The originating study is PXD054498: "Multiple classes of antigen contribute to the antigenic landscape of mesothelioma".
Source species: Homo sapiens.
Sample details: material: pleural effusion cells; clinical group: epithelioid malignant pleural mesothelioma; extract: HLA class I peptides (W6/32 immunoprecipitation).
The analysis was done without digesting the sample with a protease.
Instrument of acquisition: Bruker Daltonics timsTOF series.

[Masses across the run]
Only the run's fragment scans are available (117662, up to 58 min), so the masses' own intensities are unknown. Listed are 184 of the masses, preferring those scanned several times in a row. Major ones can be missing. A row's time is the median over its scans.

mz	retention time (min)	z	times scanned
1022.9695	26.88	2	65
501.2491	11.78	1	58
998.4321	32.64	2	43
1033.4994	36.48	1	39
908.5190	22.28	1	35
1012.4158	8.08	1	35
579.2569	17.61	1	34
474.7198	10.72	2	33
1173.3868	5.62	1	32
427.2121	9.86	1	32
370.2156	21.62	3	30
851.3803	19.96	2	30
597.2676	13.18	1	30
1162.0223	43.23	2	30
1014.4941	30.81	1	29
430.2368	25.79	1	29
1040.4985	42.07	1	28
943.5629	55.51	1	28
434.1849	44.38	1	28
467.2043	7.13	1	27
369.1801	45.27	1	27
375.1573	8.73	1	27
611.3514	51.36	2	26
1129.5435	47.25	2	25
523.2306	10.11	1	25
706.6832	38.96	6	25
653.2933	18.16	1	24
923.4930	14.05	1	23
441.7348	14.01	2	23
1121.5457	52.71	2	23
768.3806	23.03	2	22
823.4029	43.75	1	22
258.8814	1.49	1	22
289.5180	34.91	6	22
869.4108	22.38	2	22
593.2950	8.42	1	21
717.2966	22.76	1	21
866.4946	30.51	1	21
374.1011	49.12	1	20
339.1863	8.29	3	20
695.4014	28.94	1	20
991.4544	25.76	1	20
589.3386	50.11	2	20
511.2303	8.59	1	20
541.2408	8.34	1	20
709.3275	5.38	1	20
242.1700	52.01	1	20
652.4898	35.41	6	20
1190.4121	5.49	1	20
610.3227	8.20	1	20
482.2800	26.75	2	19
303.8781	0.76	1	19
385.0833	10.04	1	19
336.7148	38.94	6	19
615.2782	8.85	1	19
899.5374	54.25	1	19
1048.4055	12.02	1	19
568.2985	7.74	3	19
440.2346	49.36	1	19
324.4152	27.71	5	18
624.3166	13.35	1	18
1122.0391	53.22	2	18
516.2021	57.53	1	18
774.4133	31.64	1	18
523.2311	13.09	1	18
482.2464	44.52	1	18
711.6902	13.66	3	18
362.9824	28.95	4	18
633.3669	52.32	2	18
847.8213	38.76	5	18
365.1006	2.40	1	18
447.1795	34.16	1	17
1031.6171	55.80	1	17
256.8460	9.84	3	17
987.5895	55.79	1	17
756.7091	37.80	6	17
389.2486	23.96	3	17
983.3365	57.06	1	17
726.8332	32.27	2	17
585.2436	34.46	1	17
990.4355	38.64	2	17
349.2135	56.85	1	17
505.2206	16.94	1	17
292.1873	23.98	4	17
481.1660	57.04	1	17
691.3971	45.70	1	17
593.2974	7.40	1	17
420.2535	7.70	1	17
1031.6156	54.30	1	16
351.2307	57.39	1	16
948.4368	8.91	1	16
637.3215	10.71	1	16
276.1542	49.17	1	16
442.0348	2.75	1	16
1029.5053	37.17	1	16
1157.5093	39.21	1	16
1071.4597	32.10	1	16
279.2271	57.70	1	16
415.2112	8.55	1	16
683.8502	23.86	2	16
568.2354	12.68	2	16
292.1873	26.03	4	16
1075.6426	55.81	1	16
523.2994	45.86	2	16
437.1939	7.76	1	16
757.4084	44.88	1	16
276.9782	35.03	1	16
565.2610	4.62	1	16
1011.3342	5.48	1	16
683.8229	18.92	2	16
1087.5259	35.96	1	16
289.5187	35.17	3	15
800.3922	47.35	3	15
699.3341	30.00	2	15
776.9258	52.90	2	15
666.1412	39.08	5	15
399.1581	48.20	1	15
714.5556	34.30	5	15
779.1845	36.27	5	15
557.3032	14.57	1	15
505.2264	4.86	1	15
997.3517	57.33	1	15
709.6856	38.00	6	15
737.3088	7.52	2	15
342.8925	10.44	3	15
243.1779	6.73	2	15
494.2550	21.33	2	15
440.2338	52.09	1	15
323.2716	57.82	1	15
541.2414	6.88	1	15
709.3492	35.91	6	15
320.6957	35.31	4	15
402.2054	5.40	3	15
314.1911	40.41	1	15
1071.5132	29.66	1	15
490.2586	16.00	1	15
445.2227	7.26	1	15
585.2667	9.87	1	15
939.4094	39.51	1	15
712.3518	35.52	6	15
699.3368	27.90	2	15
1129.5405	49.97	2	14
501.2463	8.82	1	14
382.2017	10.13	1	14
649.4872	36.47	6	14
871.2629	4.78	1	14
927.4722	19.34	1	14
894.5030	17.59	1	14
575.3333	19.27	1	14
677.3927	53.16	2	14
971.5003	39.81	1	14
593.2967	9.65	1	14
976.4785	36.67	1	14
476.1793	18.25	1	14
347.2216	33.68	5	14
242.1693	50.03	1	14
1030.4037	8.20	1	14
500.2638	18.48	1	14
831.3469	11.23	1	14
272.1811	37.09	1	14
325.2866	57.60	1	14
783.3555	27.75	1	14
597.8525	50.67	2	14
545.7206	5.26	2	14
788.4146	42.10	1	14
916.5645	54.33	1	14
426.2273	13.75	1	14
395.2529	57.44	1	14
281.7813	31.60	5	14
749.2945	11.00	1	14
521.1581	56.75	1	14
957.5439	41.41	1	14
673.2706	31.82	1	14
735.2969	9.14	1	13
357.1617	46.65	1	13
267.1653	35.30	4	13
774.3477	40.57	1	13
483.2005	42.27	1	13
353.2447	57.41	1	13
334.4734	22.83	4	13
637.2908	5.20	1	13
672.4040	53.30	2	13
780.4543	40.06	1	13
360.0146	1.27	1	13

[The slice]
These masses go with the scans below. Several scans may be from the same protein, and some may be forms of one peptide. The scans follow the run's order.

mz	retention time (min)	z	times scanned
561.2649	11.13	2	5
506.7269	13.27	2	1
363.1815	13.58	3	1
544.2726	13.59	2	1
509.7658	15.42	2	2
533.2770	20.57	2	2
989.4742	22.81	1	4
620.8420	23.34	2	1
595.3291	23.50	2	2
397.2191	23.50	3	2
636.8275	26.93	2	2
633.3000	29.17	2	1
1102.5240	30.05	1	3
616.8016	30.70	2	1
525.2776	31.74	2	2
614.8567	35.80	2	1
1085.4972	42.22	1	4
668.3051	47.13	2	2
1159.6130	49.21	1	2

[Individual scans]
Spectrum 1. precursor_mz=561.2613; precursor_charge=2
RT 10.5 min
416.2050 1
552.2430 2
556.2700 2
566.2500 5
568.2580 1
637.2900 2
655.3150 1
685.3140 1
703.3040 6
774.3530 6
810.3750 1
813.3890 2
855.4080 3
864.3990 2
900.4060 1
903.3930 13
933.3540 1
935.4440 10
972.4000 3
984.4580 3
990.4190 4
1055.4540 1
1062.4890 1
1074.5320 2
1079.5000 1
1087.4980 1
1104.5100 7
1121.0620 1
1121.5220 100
Peak assignments:
- y5, 556.2700
- y6, 655.3150
- y8, 855.4080
- y9, 984.4580
- b5, 566.2500
- b6, 703.3040
- b7, 774.3530
- b8, 903.3930
- b9, 990.4190
- b6-H2O, 685.3140
- b9-H2O, 972.4000
- precursor-H2O 2+, 552.2430
- precursor, 1121.5220
Call: HEAEVHAESL
Conf.: near certain, 99%
From: Golgin subfamily B member 1 (GOLGB1, Q14789)

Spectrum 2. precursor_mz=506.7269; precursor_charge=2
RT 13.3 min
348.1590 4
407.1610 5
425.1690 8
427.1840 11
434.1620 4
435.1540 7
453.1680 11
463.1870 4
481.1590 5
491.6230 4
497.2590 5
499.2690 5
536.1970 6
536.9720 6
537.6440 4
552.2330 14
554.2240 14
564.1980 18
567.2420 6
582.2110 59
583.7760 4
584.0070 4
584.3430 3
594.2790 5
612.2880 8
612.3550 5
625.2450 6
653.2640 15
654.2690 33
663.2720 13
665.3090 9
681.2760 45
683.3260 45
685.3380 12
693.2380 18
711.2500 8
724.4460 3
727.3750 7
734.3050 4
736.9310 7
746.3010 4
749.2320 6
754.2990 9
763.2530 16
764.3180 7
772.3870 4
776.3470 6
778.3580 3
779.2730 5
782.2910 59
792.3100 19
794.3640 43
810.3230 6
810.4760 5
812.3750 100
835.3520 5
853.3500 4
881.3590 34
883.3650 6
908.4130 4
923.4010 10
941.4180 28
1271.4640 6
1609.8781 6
Peak assignments:
- y4, 497.2590
- y5, 612.2880
- y6, 683.3260
- y7, 812.3750
- y8, 941.4180
- b6, 653.2640
- b7, 782.2910
- b8, 881.3590
- y5-H2O, 594.2790
- y6-H2O, 665.3090
- y7-H2O, 794.3640
- y8-H2O, 923.4010
- a6, 625.2450
- a7, 754.2990
- int. EADH, 453.1680
Call: AEEADHEVL
Conf.: near certain, 99%
From: Golgin subfamily B member 1 (GOLGB1, Q14789)

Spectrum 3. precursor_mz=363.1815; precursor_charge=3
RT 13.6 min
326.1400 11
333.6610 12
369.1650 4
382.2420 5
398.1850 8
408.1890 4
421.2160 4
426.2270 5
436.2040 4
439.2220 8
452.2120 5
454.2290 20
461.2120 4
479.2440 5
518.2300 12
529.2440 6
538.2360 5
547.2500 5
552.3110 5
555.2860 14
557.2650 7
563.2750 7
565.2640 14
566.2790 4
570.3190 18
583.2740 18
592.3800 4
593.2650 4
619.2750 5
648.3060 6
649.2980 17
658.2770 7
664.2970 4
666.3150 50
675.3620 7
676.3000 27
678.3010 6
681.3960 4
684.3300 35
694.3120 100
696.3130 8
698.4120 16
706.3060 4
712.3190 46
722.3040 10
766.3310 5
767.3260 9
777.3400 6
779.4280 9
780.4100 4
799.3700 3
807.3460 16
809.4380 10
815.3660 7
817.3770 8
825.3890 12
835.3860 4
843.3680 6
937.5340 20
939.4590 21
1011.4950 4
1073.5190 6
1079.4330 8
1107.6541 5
Peak assignments:
- y3, 382.2420
- y5, 570.3190
- y6, 698.4120
- b4, 518.2300
- b5, 619.2750
- b6, 706.3060
- b7, 843.3680
- y5-H2O, 552.3110
- y6-NH3, 681.3960
- y7-H2O, 809.4380
- a7, 815.3660
Call: MEEKTSHIL
Conf.: near certain, 99%
From: Golgin subfamily B member 1 (GOLGB1, Q14789)

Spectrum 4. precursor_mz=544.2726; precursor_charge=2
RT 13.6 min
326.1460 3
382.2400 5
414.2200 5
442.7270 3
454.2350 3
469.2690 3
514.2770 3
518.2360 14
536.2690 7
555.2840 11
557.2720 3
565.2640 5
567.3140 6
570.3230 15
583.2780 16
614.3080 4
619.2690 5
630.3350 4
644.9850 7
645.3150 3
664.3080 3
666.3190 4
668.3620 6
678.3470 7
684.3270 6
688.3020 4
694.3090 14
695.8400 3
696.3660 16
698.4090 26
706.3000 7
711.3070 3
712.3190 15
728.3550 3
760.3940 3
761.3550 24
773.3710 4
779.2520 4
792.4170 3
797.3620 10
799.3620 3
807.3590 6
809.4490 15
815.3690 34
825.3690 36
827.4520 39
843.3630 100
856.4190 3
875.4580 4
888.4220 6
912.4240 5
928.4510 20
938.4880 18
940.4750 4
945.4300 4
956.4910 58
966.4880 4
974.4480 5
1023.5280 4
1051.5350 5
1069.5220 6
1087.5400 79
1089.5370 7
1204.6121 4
The same neutral mass as scan 3, in a different charge state and at about the same time. Shared peaks include that scan's b5, b6, b7, y3, y5 and y6.
Peak assignments:
- y3, 382.2400
- y4, 469.2690
- y5, 570.3230
- y6, 698.4090
- y7, 827.4520
- y8, 956.4910
- b5, 619.2690
- b6, 706.3000
- b7, 843.3630
- y7-H2O, 809.4490
- y8-H2O, 938.4880
- b6-H2O, 688.3020
- a7, 815.3690
- precursor, 1087.5400
- int. TSH, 326.1460
- int. KTSH, 454.2350
Call: MEEKTSHIL
Conf.: near certain, 99%
From: Golgin subfamily B member 1 (GOLGB1, Q14789)

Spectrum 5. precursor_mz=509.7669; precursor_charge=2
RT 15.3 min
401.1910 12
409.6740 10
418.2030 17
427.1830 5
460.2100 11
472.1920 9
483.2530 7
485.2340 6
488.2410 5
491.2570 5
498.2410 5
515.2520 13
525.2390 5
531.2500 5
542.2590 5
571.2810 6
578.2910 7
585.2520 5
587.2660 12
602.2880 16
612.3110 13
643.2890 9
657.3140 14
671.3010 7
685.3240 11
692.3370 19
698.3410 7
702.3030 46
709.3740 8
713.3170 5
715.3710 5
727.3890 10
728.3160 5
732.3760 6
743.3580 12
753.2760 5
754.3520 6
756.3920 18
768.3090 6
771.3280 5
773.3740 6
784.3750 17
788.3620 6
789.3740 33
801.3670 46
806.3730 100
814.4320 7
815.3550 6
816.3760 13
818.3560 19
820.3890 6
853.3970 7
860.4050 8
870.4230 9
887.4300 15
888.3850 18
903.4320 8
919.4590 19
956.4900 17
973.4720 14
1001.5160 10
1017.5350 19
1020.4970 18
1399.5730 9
Peak assignments:
- y4, 491.2570
- y5, 578.2910
- y6, 692.3370
- y7, 806.3730
- y8, 919.4590
- b7, 727.3890
- b8, 814.4320
- y7-H2O, 788.3620
Call: VLNNSKASW
Conf.: near certain, 99%
From: Tubulin-specific chaperone cofactor E-like protein (TBCEL, Q5QJ74)

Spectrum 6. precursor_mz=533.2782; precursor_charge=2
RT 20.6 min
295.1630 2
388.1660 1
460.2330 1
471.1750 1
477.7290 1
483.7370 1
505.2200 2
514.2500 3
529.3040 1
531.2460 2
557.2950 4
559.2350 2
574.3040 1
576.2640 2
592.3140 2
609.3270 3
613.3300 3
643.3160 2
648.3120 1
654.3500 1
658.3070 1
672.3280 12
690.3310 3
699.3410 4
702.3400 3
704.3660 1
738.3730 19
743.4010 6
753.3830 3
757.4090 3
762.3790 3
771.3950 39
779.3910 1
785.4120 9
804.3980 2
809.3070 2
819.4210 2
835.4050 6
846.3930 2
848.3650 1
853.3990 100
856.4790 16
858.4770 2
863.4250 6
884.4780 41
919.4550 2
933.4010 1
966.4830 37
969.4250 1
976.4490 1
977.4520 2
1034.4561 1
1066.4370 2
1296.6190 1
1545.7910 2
Peak assignments:
- y2, 295.1630
- y5, 609.3270
- y6, 738.3730
- y7, 853.3990
- y8, 966.4830
- b5, 613.3300
- b7, 771.3950
- b8, 884.4780
- b7-H2O, 753.3830
- a7, 743.4010
- a8, 856.4790
Call: VLDERSALY
Conf.: near certain, 99%
From: SAM and SH3 domain-containing protein 1 (SASH1, O94885)

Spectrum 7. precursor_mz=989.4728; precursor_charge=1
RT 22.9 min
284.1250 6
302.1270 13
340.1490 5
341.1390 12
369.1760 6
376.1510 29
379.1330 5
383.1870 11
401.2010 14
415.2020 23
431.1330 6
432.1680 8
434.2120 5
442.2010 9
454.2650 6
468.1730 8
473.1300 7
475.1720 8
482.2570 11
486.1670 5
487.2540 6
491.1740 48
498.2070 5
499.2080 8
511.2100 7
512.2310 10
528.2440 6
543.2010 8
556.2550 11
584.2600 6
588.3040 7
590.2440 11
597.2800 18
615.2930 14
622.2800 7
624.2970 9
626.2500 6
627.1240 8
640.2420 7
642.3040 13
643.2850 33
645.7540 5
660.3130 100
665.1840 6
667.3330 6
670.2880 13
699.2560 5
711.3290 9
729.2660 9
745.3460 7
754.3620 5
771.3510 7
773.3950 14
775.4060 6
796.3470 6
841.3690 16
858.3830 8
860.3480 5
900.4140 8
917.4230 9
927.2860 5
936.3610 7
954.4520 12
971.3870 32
Peak assignments:
- y4, 434.2120
- y6, 660.3130
- y7, 773.3950
- b5, 556.2550
- b6, 670.2880
- b7, 771.3510
- b8, 858.3830
- y6-H2O, 642.3040
- y6-NH3, 643.2850
- b8-NH3, 841.3690
- int. PEN, 341.1390
- int. ENTS, 432.1680
Call: SELPENTSL
Conf.: near certain, 99%
From: SAM and SH3 domain-containing protein 1 (SASH1, O94885)
Likely interfering peptide: AETVVDPEM [z=1] - b3 302.1270, y3 376.1510, b4 401.2010, y4 491.1740, y5 590.2440, b6 615.2930

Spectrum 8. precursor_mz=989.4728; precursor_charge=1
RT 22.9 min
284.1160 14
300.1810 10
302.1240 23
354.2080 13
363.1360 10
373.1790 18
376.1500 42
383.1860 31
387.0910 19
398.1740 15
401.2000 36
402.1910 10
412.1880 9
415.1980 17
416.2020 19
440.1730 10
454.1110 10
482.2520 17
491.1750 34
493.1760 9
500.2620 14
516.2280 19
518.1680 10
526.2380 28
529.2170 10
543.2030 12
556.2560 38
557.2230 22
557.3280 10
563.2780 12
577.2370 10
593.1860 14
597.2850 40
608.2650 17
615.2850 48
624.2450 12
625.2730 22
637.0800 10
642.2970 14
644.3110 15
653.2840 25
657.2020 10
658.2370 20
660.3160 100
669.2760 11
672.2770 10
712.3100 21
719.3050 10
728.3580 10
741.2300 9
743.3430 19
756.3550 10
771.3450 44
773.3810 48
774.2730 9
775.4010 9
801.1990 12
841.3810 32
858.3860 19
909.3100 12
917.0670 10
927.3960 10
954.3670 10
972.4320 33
Same precursor as scan 7 and at about the same time. Recurring here: that scan's b5, b7, b8, y6 and y7.
Peak assignments:
- y5, 563.2780
- y6, 660.3160
- y7, 773.3810
- b5, 556.2560
- b7, 771.3450
- b8, 858.3860
- y4-H2O, 416.2020
- y6-H2O, 642.2970
- y7-NH3, 756.3550
- b6-NH3, 653.2840
- b8-NH3, 841.3810
- a7, 743.3430
- precursor-NH3, 972.4320
- int. PENTS, 529.2170
Call: SELPENTSL
Conf.: near certain, 99%
From: SAM and SH3 domain-containing protein 1 (SASH1, O94885)
Likely interfering peptide: AETVVDPEM [z=1] - y3 376.1500, b4 401.2000, y4 491.1750, b5 500.2620, b6 615.2850

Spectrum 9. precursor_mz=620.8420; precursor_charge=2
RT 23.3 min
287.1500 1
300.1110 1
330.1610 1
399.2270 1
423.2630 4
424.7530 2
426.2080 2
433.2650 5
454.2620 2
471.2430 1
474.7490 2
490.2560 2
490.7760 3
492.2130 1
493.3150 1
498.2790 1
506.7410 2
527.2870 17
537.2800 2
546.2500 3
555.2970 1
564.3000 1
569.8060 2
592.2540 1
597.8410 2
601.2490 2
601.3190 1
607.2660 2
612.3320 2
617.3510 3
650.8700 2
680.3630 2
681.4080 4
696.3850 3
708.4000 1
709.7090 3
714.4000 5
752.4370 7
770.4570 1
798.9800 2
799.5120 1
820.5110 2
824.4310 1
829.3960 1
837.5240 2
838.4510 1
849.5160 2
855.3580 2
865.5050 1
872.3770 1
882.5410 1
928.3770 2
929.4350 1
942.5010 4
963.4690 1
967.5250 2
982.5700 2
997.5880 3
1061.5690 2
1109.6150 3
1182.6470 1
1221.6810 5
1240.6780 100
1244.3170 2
Peak assignments:
- y5, 617.3510
- y6, 714.4000
- b3, 399.2270
- b4, 527.2870
- b6, 752.4370
- b7, 865.5050
- b7 2+, 433.2650
- b8 2+, 490.7760
- b9, 1109.6150
- b9 2+, 555.2970
- y4-H2O, 471.2430
- y6-H2O, 696.3850
- y7-H2O, 824.4310
- b7-NH3 2+, 424.7530
- a7, 837.5240
- precursor-NH3 2+, 612.3320
- precursor, 1240.6780
- int. PKLD, 454.2620
Call: RELQPKLDEL
Conf.: very likely, 95%
From: Golgin subfamily B member 1 (GOLGB1, Q14789)

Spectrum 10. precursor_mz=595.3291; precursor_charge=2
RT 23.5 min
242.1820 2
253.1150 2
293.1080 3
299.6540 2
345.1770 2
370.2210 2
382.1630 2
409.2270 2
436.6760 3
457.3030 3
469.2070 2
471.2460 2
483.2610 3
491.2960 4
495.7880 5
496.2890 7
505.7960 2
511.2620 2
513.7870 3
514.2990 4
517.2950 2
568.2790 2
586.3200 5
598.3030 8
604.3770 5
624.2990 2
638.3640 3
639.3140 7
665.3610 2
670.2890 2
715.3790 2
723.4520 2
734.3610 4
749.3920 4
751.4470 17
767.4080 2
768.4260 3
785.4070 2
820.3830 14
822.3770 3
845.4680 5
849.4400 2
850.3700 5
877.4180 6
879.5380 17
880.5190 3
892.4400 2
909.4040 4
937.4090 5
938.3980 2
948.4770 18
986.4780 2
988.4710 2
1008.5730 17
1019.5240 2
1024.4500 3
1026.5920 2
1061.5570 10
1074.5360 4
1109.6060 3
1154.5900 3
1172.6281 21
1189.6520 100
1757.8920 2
Peak assignments:
- y6, 820.3830
- y7, 948.4770
- y8, 1061.5570
- b2, 242.1820
- b4, 457.3030
- b5, 604.3770
- b6, 751.4470
- b7, 879.5380
- b8, 1008.5730
- y2-H2O, 293.1080
- y4-H2O, 568.2790
- b8-H2O 2+, 495.7880
- a6, 723.4520
- precursor-H2O 2+, 586.3200
- precursor, 1189.6520
Call: KLKSFFKEY
Conf.: near certain, 99%
From: RNA-binding protein 34 (RBM34, P42696)

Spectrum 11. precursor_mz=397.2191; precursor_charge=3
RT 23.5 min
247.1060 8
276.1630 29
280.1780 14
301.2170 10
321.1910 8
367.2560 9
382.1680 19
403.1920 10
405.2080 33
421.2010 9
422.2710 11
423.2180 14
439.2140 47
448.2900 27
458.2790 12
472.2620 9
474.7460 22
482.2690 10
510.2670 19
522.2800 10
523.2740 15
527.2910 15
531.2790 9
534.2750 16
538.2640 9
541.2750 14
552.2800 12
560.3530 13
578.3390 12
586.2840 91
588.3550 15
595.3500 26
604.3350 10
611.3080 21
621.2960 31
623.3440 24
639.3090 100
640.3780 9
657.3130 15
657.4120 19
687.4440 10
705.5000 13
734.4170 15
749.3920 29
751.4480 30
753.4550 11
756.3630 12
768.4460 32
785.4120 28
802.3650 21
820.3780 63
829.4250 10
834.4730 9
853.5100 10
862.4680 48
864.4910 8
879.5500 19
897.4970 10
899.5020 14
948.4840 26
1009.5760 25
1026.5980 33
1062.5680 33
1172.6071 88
The same neutral mass as scan 10, at another charge and at about the same time. The peaks in common include that scan's b6, b7, y6 and y7.
Peak assignments:
- y3, 439.2140
- y4, 586.2840
- y6, 820.3780
- y7, 948.4840
- y7 2+, 474.7460
- y8 2+, 531.2790
- b6, 751.4480
- b7, 879.5500
- y3-H2O, 421.2010
- y6-H2O, 802.3650
- y8-H2O 2+, 522.2800
- b6-NH3, 734.4170
- int. SFF, 382.1680
- int. FKE, 405.2080
- int. KSFF, 510.2670
- int. FFKE, 552.2800
Call: KLKSFFKEY
Conf.: near certain, 99%
From: RNA-binding protein 34 (RBM34, P42696)

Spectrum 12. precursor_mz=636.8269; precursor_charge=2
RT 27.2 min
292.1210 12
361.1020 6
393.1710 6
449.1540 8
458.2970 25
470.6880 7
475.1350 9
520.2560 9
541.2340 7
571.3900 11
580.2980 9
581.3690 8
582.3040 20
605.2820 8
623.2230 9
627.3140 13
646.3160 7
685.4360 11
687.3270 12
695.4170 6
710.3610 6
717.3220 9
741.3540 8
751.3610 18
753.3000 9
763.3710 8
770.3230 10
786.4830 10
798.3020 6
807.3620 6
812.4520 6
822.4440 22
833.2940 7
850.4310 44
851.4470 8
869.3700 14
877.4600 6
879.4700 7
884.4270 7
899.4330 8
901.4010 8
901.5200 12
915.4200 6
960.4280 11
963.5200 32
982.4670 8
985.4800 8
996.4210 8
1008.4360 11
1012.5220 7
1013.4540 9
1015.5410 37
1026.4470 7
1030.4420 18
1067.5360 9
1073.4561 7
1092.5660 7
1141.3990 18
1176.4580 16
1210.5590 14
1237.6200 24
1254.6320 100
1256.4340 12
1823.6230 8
Peak assignments:
- y4, 458.2970
- y5, 571.3900
- y6, 685.4360
- y7, 786.4830
- y9, 1015.5410
- b7-NH3, 798.3020
- b8-NH3, 869.3700
Call: QEDNTNLARVL
Conf.: very likely, 90%
From: Protein arginine N-methyltransferase 5 (PRMT5, O14744)

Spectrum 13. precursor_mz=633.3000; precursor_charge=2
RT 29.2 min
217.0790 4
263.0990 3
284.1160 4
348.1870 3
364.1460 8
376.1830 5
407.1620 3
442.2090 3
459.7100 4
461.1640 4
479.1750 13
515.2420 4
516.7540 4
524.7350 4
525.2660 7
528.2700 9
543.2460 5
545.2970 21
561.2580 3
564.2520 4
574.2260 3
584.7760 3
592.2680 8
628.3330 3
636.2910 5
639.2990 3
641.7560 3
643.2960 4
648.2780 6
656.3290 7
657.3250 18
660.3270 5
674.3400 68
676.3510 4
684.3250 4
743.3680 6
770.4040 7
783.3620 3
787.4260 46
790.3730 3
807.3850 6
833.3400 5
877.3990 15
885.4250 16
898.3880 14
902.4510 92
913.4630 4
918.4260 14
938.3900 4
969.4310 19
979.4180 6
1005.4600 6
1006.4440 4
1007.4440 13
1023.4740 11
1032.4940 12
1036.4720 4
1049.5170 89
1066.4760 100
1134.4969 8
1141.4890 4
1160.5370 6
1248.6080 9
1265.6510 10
Peak assignments:
- y4, 545.2970
- y5, 674.3400
- y6, 787.4260
- y7, 902.4510
- y8, 1049.5170
- y8 2+, 525.2660
- b2, 217.0790
- b3, 364.1460
- b4, 479.1750
- b5, 592.2680
- b7, 877.3990
- b8, 1006.4440
- b9, 1134.4969
- y4-NH3, 528.2700
- y5-H2O, 656.3290
- y5-NH3, 657.3250
- y6-NH3, 770.4040
- y7-NH3, 885.4250
- y8-NH3, 1032.4940
- y8-NH3 2+, 516.7540
- y9-H2O, 1160.5370
- b4-H2O, 461.1640
- int. FD, 263.0990
- int. FDI, 376.1830
- int. EREQ, 543.2460
Call: SEFDIEREQL
Conf.: near certain, 99%
From: CTTNBP2 N-terminal-like protein (CTTNBP2NL, Q9P2B4)

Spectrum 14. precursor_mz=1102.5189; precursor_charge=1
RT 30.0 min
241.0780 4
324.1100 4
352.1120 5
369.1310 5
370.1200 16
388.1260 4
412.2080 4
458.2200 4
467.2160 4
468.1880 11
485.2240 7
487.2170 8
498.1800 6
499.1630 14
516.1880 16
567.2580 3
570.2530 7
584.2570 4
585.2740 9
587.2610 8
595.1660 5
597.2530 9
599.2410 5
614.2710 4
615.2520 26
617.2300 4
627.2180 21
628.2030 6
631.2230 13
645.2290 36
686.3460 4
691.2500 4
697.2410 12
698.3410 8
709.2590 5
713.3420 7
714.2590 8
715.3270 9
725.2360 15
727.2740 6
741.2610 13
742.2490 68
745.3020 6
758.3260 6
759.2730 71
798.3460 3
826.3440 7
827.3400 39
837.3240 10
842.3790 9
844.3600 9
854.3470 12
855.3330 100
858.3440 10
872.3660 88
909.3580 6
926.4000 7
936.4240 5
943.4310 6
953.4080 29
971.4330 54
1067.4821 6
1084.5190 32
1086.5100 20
Peak assignments:
- b4, 516.1880
- b5, 645.2290
- b6, 759.2730
- b7, 872.3660
- b8, 971.4330
- b4-H2O, 498.1800
- b4-NH3, 499.1630
- b5-H2O, 627.2180
- b5-NH3, 628.2030
- b6-H2O, 741.2610
- b6-NH3, 742.2490
- b7-H2O, 854.3470
- b7-NH3, 855.3330
- b8-H2O, 953.4080
- a5, 617.2300
- a7, 844.3600
- a8, 943.4310
- precursor-H2O, 1084.5190
- int. EEE-H2O, 370.1200
- int. EEE, 388.1260
Call: QEEEENIVL
Conf.: near certain, 99%
From: Golgin subfamily B member 1 (GOLGB1, Q14789)

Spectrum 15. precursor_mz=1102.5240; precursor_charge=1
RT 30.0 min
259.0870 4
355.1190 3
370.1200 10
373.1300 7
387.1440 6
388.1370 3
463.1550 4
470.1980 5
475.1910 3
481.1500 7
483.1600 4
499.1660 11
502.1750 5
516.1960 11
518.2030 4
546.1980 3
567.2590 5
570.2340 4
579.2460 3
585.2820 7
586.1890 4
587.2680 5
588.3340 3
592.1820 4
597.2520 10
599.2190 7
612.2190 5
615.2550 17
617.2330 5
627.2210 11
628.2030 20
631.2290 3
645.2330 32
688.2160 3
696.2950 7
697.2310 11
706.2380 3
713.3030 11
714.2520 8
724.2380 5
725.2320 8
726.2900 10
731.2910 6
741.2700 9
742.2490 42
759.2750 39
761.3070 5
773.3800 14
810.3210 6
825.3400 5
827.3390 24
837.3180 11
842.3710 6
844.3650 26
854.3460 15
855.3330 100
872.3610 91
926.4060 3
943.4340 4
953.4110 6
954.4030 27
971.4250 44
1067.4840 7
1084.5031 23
Same precursor as scan 14 and at about the same time. The peaks in common include that scan's b4, b5, b6, b7 and b8.
Peak assignments:
- b3, 387.1440
- b4, 516.1960
- b5, 645.2330
- b6, 759.2750
- b7, 872.3610
- b8, 971.4250
- b4-NH3, 499.1660
- b5-H2O, 627.2210
- b5-NH3, 628.2030
- b6-H2O, 741.2700
- b6-NH3, 742.2490
- b7-H2O, 854.3460
- b7-NH3, 855.3330
- b8-H2O, 953.4110
- b8-NH3, 954.4030
- a5, 617.2330
- a6, 731.2910
- a7, 844.3650
- a8, 943.4340
- precursor-H2O, 1084.5031
- int. EE, 259.0870
- int. EEN-H2O, 355.1190
- int. EEE-H2O, 370.1200
- int. EEN, 373.1300
- int. EEE, 388.1370
- int. EEEN, 502.1750
Call: QEEEENIVL
Conf.: near certain, 99%
From: Golgin subfamily B member 1 (GOLGB1, Q14789)

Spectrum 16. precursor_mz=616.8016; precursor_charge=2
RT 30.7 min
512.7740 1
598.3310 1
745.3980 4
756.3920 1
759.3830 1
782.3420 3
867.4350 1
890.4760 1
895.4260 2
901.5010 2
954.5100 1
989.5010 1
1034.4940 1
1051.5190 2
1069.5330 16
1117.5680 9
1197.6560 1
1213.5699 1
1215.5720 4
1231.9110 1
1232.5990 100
Peak assignments:
- y4, 598.3310
- y5, 745.3980
- y6, 901.5010
- y8, 1117.5680
- b6, 782.3420
- b7, 895.4260
- b8, 1051.5190
- b8-NH3, 1034.4940
- a7, 867.4350
- precursor, 1232.5990
Call: DSERFFIRY
Conf.: very likely, 90%
From: Tubulin-specific chaperone cofactor E-like protein (TBCEL, Q5QJ74)

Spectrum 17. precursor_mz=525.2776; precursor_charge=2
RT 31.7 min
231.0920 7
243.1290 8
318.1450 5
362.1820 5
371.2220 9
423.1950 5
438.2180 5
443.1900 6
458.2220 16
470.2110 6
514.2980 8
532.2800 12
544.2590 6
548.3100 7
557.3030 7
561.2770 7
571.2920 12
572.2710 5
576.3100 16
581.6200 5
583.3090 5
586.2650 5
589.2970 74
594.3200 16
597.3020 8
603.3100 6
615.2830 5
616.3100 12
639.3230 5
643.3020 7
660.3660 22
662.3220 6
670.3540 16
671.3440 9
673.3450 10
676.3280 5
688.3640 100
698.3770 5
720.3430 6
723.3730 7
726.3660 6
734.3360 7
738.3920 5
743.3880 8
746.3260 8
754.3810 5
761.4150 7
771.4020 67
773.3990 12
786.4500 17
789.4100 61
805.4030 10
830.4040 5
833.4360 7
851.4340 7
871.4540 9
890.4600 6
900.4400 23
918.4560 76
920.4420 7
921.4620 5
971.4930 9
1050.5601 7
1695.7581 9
Peak assignments:
- y3, 362.1820
- y8, 921.4620
- b3, 371.2220
- b5, 589.2970
- b6, 688.3640
- b7, 789.4100
- b8, 918.4560
- y2-H2O, 243.1290
- b5-H2O, 571.2920
- b5-NH3, 572.2710
- b6-H2O, 670.3540
- b6-NH3, 671.3440
- b7-H2O, 771.4020
- b8-H2O, 900.4400
- a6, 660.3660
- a7, 761.4150
- a8, 890.4600
- int. TE, 231.0920
- int. SMV, 318.1450
Call: KELSMVTEL
Conf.: near certain, 99%
From: Golgin subfamily B member 1 (GOLGB1, Q14789)

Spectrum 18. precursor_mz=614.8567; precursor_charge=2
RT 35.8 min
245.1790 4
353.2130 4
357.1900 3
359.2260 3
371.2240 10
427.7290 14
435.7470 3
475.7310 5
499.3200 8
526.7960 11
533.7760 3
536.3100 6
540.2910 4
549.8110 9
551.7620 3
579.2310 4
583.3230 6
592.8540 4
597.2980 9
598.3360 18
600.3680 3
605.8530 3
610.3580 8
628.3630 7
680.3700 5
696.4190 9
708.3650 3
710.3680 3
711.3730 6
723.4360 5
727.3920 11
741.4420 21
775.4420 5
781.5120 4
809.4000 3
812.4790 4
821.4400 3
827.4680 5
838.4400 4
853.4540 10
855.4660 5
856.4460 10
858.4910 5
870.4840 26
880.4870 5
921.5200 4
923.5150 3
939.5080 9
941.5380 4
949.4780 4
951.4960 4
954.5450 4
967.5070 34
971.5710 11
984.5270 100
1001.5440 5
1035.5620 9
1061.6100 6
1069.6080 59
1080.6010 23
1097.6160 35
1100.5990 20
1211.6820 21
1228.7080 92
Peak assignments:
- y2, 245.1790
- y3, 359.2260
- y7, 858.4910
- y8, 971.5710
- y9, 1100.5990
- b3, 371.2240
- b4, 499.3200
- b5, 628.3630
- b6, 741.4420
- b7, 870.4840
- b7 2+, 435.7470
- b8, 984.5270
- b9, 1097.6160
- y8-NH3, 954.5450
- b3-H2O, 353.2130
- b5-H2O, 610.3580
- b6-H2O, 723.4360
- b7-NH3, 853.4540
- b8-NH3, 967.5070
- b9-NH3, 1080.6010
- a5, 600.3680
- a9, 1069.6080
- precursor-H2O 2+, 605.8530
- precursor, 1228.7080
Call: KEIKELENLL
Conf.: near certain, 99%
From: Golgin subfamily B member 1 (GOLGB1, Q14789)

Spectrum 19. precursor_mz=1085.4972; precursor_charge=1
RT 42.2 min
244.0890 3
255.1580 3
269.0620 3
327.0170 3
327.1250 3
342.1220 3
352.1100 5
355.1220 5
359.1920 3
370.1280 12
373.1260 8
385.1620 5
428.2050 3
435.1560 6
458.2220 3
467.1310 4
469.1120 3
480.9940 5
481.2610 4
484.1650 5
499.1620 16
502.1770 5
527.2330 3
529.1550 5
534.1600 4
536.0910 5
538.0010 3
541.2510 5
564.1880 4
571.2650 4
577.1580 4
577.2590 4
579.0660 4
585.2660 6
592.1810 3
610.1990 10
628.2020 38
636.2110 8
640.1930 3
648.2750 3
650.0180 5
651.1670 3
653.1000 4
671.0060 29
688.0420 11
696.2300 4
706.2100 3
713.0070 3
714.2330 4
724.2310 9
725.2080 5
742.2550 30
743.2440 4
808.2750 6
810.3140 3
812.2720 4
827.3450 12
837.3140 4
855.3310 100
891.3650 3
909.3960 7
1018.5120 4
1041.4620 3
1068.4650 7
Compared with scan 14, the neutral mass is about 17.02 Da lighter. Moved by the same mass: that scan's b4 to 499.1620, b5 to 628.2020, b6 to 742.2550, b7 to 855.3310.
Peak assignments:
- b3, 370.1280
- b4, 499.1620
- b5, 628.2020
- b6, 742.2550
- b7, 855.3310
- b5-H2O, 610.1990
- b6-H2O, 724.2310
- b6-NH3, 725.2080
- b7-H2O, 837.3140
- a3, 342.1220
- a7, 827.3450
- precursor-NH3, 1068.4650
- int. EN, 244.0890
- int. EEEN, 502.1770
Call: [Gln->pyro-Glu]-QEEEENIVL
Conf.: near certain, 99%
From: Golgin subfamily B member 1 (GOLGB1, Q14789)

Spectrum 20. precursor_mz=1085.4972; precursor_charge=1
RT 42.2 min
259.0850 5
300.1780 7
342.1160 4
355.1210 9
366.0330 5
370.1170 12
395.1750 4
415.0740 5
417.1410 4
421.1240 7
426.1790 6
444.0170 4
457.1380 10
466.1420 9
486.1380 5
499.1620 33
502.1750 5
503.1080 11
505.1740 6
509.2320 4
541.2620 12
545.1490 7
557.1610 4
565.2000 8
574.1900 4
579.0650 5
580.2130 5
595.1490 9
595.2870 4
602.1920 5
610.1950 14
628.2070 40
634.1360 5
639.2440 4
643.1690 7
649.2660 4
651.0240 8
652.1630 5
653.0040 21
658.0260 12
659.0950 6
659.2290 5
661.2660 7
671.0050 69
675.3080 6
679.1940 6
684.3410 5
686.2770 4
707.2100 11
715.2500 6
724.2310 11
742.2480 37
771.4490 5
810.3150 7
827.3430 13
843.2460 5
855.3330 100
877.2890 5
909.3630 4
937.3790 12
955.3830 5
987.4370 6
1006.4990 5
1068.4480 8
The same precursor as scan 19 and at about the same time. Recurring here: that scan's b4, b5, b6 and b7.
Peak assignments:
- b3, 370.1170
- b4, 499.1620
- b5, 628.2070
- b6, 742.2480
- b7, 855.3330
- b5-H2O, 610.1950
- b6-H2O, 724.2310
- b8-NH3, 937.3790
- a7, 827.3430
- int. EEEN, 502.1750
Call: [Gln->pyro-Glu]-QEEEENIVL
Conf.: near certain, 99%
From: Golgin subfamily B member 1 (GOLGB1, Q14789)

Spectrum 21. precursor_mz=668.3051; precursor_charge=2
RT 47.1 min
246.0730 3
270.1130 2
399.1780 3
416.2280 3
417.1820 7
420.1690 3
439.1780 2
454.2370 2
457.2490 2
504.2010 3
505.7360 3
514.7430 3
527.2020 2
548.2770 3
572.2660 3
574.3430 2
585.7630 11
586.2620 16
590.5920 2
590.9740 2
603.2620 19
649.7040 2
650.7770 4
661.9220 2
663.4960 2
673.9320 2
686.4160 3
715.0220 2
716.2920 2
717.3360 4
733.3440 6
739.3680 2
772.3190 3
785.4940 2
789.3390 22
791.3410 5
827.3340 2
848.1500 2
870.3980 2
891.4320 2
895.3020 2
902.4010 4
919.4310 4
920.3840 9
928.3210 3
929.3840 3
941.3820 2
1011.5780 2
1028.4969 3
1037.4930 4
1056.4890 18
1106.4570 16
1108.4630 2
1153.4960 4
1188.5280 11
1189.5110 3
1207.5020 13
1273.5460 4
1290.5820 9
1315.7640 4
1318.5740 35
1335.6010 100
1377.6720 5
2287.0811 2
Peak assignments:
- y3, 417.1820
- y4, 603.2620
- y5, 789.3390
- y6, 920.3840
- y7, 1106.4570
- y8, 1207.5020
- b3, 416.2280
- b5, 733.3440
- b6, 919.4310
- b7, 1056.4890
- b8 2+, 585.7630
- y3-H2O, 399.1780
- y5-NH3, 772.3190
- b6-NH3, 902.4010
- b8-NH3, 1153.4960
- a6, 891.4320
- a7, 1028.4969
- precursor, 1335.6010
- int. WMW, 504.2010
Call: KTWMWWHNF
Conf.: near certain, 99%
From: Protein arginine N-methyltransferase 5 (PRMT5, O14744)

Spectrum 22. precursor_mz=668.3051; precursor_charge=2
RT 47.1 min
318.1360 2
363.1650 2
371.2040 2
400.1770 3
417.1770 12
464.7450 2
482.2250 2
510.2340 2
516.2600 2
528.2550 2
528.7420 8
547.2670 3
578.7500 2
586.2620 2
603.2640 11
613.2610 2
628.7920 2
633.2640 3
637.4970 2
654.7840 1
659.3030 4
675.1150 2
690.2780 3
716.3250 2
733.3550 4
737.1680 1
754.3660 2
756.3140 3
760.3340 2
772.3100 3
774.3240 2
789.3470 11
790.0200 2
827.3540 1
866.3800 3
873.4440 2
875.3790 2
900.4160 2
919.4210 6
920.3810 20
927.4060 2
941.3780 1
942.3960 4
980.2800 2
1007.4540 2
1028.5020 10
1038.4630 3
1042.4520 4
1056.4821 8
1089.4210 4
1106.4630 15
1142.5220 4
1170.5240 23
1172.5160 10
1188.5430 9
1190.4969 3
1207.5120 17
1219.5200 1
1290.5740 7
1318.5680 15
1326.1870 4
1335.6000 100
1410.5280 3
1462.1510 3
The same precursor as scan 21 and at about the same time. The peaks in common include that scan's b5, b6, b7, y4, y5, y6, y7 and y8.
Peak assignments:
- y4, 603.2640
- y5, 789.3470
- y6, 920.3810
- y7, 1106.4630
- y8, 1207.5120
- b4, 547.2670
- b5, 733.3550
- b6, 919.4210
- b7, 1056.4821
- b7 2+, 528.7420
- b8, 1170.5240
- y5-NH3, 772.3100
- y7-NH3, 1089.4210
- y8-NH3, 1190.4969
- b5-NH3, 716.3250
- b7-H2O, 1038.4630
- a8, 1142.5220
- precursor-H2O 2+, 659.3030
- precursor, 1335.6000
- int. WMWW, 690.2780
Call: KTWMWWHNF
Conf.: near certain, 99%
From: Protein arginine N-methyltransferase 5 (PRMT5, O14744)

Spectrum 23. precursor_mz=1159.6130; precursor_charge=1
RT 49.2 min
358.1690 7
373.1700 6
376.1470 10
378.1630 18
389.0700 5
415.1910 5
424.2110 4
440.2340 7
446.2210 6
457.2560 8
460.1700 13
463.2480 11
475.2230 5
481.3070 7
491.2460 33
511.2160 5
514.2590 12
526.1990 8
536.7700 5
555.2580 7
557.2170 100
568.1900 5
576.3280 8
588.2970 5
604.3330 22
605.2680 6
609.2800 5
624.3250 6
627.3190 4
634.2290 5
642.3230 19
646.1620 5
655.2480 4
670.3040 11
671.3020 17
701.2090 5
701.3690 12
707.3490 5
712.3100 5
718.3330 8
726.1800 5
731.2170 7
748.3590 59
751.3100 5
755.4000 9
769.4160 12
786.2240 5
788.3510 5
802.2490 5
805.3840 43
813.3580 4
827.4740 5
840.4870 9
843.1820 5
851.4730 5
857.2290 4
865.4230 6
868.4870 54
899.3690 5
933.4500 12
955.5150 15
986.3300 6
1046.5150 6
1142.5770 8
Peak assignments:
- y6, 748.3590
- y7, 805.3840
- y8, 933.4500
- y9, 1046.5150
- b7, 769.4160
- b8, 868.4870
- b9, 955.5150
- b8-NH3, 851.4730
- a8, 840.4870
- precursor-NH3, 1142.5770
- int. PPY, 358.1690
- int. GPPY, 415.1910
Call: ILQGPPYVSW
Conf.: near certain, 99%
From: Endoglin (ENG, P17813)

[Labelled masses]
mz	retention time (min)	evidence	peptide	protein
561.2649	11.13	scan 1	HEAEVHAESL	GOLGB1
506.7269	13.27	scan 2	AEEADHEVL	GOLGB1
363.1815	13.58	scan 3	MEEKTSHIL	GOLGB1
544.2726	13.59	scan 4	MEEKTSHIL	GOLGB1
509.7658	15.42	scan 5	VLNNSKASW	TBCEL
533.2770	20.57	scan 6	VLDERSALY	SASH1
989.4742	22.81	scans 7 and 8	SELPENTSL	SASH1
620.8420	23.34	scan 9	RELQPKLDEL	GOLGB1
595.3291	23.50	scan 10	KLKSFFKEY	RBM34
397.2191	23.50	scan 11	KLKSFFKEY	RBM34
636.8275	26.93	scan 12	QEDNTNLARVL	PRMT5
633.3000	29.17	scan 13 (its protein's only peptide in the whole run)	SEFDIEREQL	CTTNBP2NL (rests on one peptide)
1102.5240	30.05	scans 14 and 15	QEEEENIVL	GOLGB1
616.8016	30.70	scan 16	DSERFFIRY	TBCEL
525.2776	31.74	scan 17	KELSMVTEL	GOLGB1
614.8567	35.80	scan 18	KEIKELENLL	GOLGB1
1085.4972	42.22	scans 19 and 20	[Gln->pyro-Glu]-QEEEENIVL	GOLGB1
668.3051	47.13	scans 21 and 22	KTWMWWHNF	PRMT5
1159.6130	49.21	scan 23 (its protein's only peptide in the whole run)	ILQGPPYVSW	ENG (rests on one peptide)

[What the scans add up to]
- Scans 1, 2, 3, 4, 9, 14, 15, 17, 18, 19 and 20: 7 peptides of Golgin subfamily B member 1 (GOLGB1, Q14789). These scans cover residues 374-382, 585-593, 754-762, 1361-1370, 1388-1397, 2408-2417 and 2419-2427 of its 3259 residues.
- Scans 5 and 16: 2 peptides of Tubulin-specific chaperone cofactor E-like protein (TBCEL, Q5QJ74). These scans cover residues 132-140 and 299-307 of its 424 residues.
- Scans 6, 7 and 8: 2 peptides of SAM and SH3 domain-containing protein 1 (SASH1, O94885). These scans cover residues 299-307 and 1062-1070 of its 1247 residues.
- Scans 12, 21 and 22: 2 peptides of Protein arginine N-methyltransferase 5 (PRMT5, O14744). These scans cover residues 128-138 and 184-192 of its 637 residues.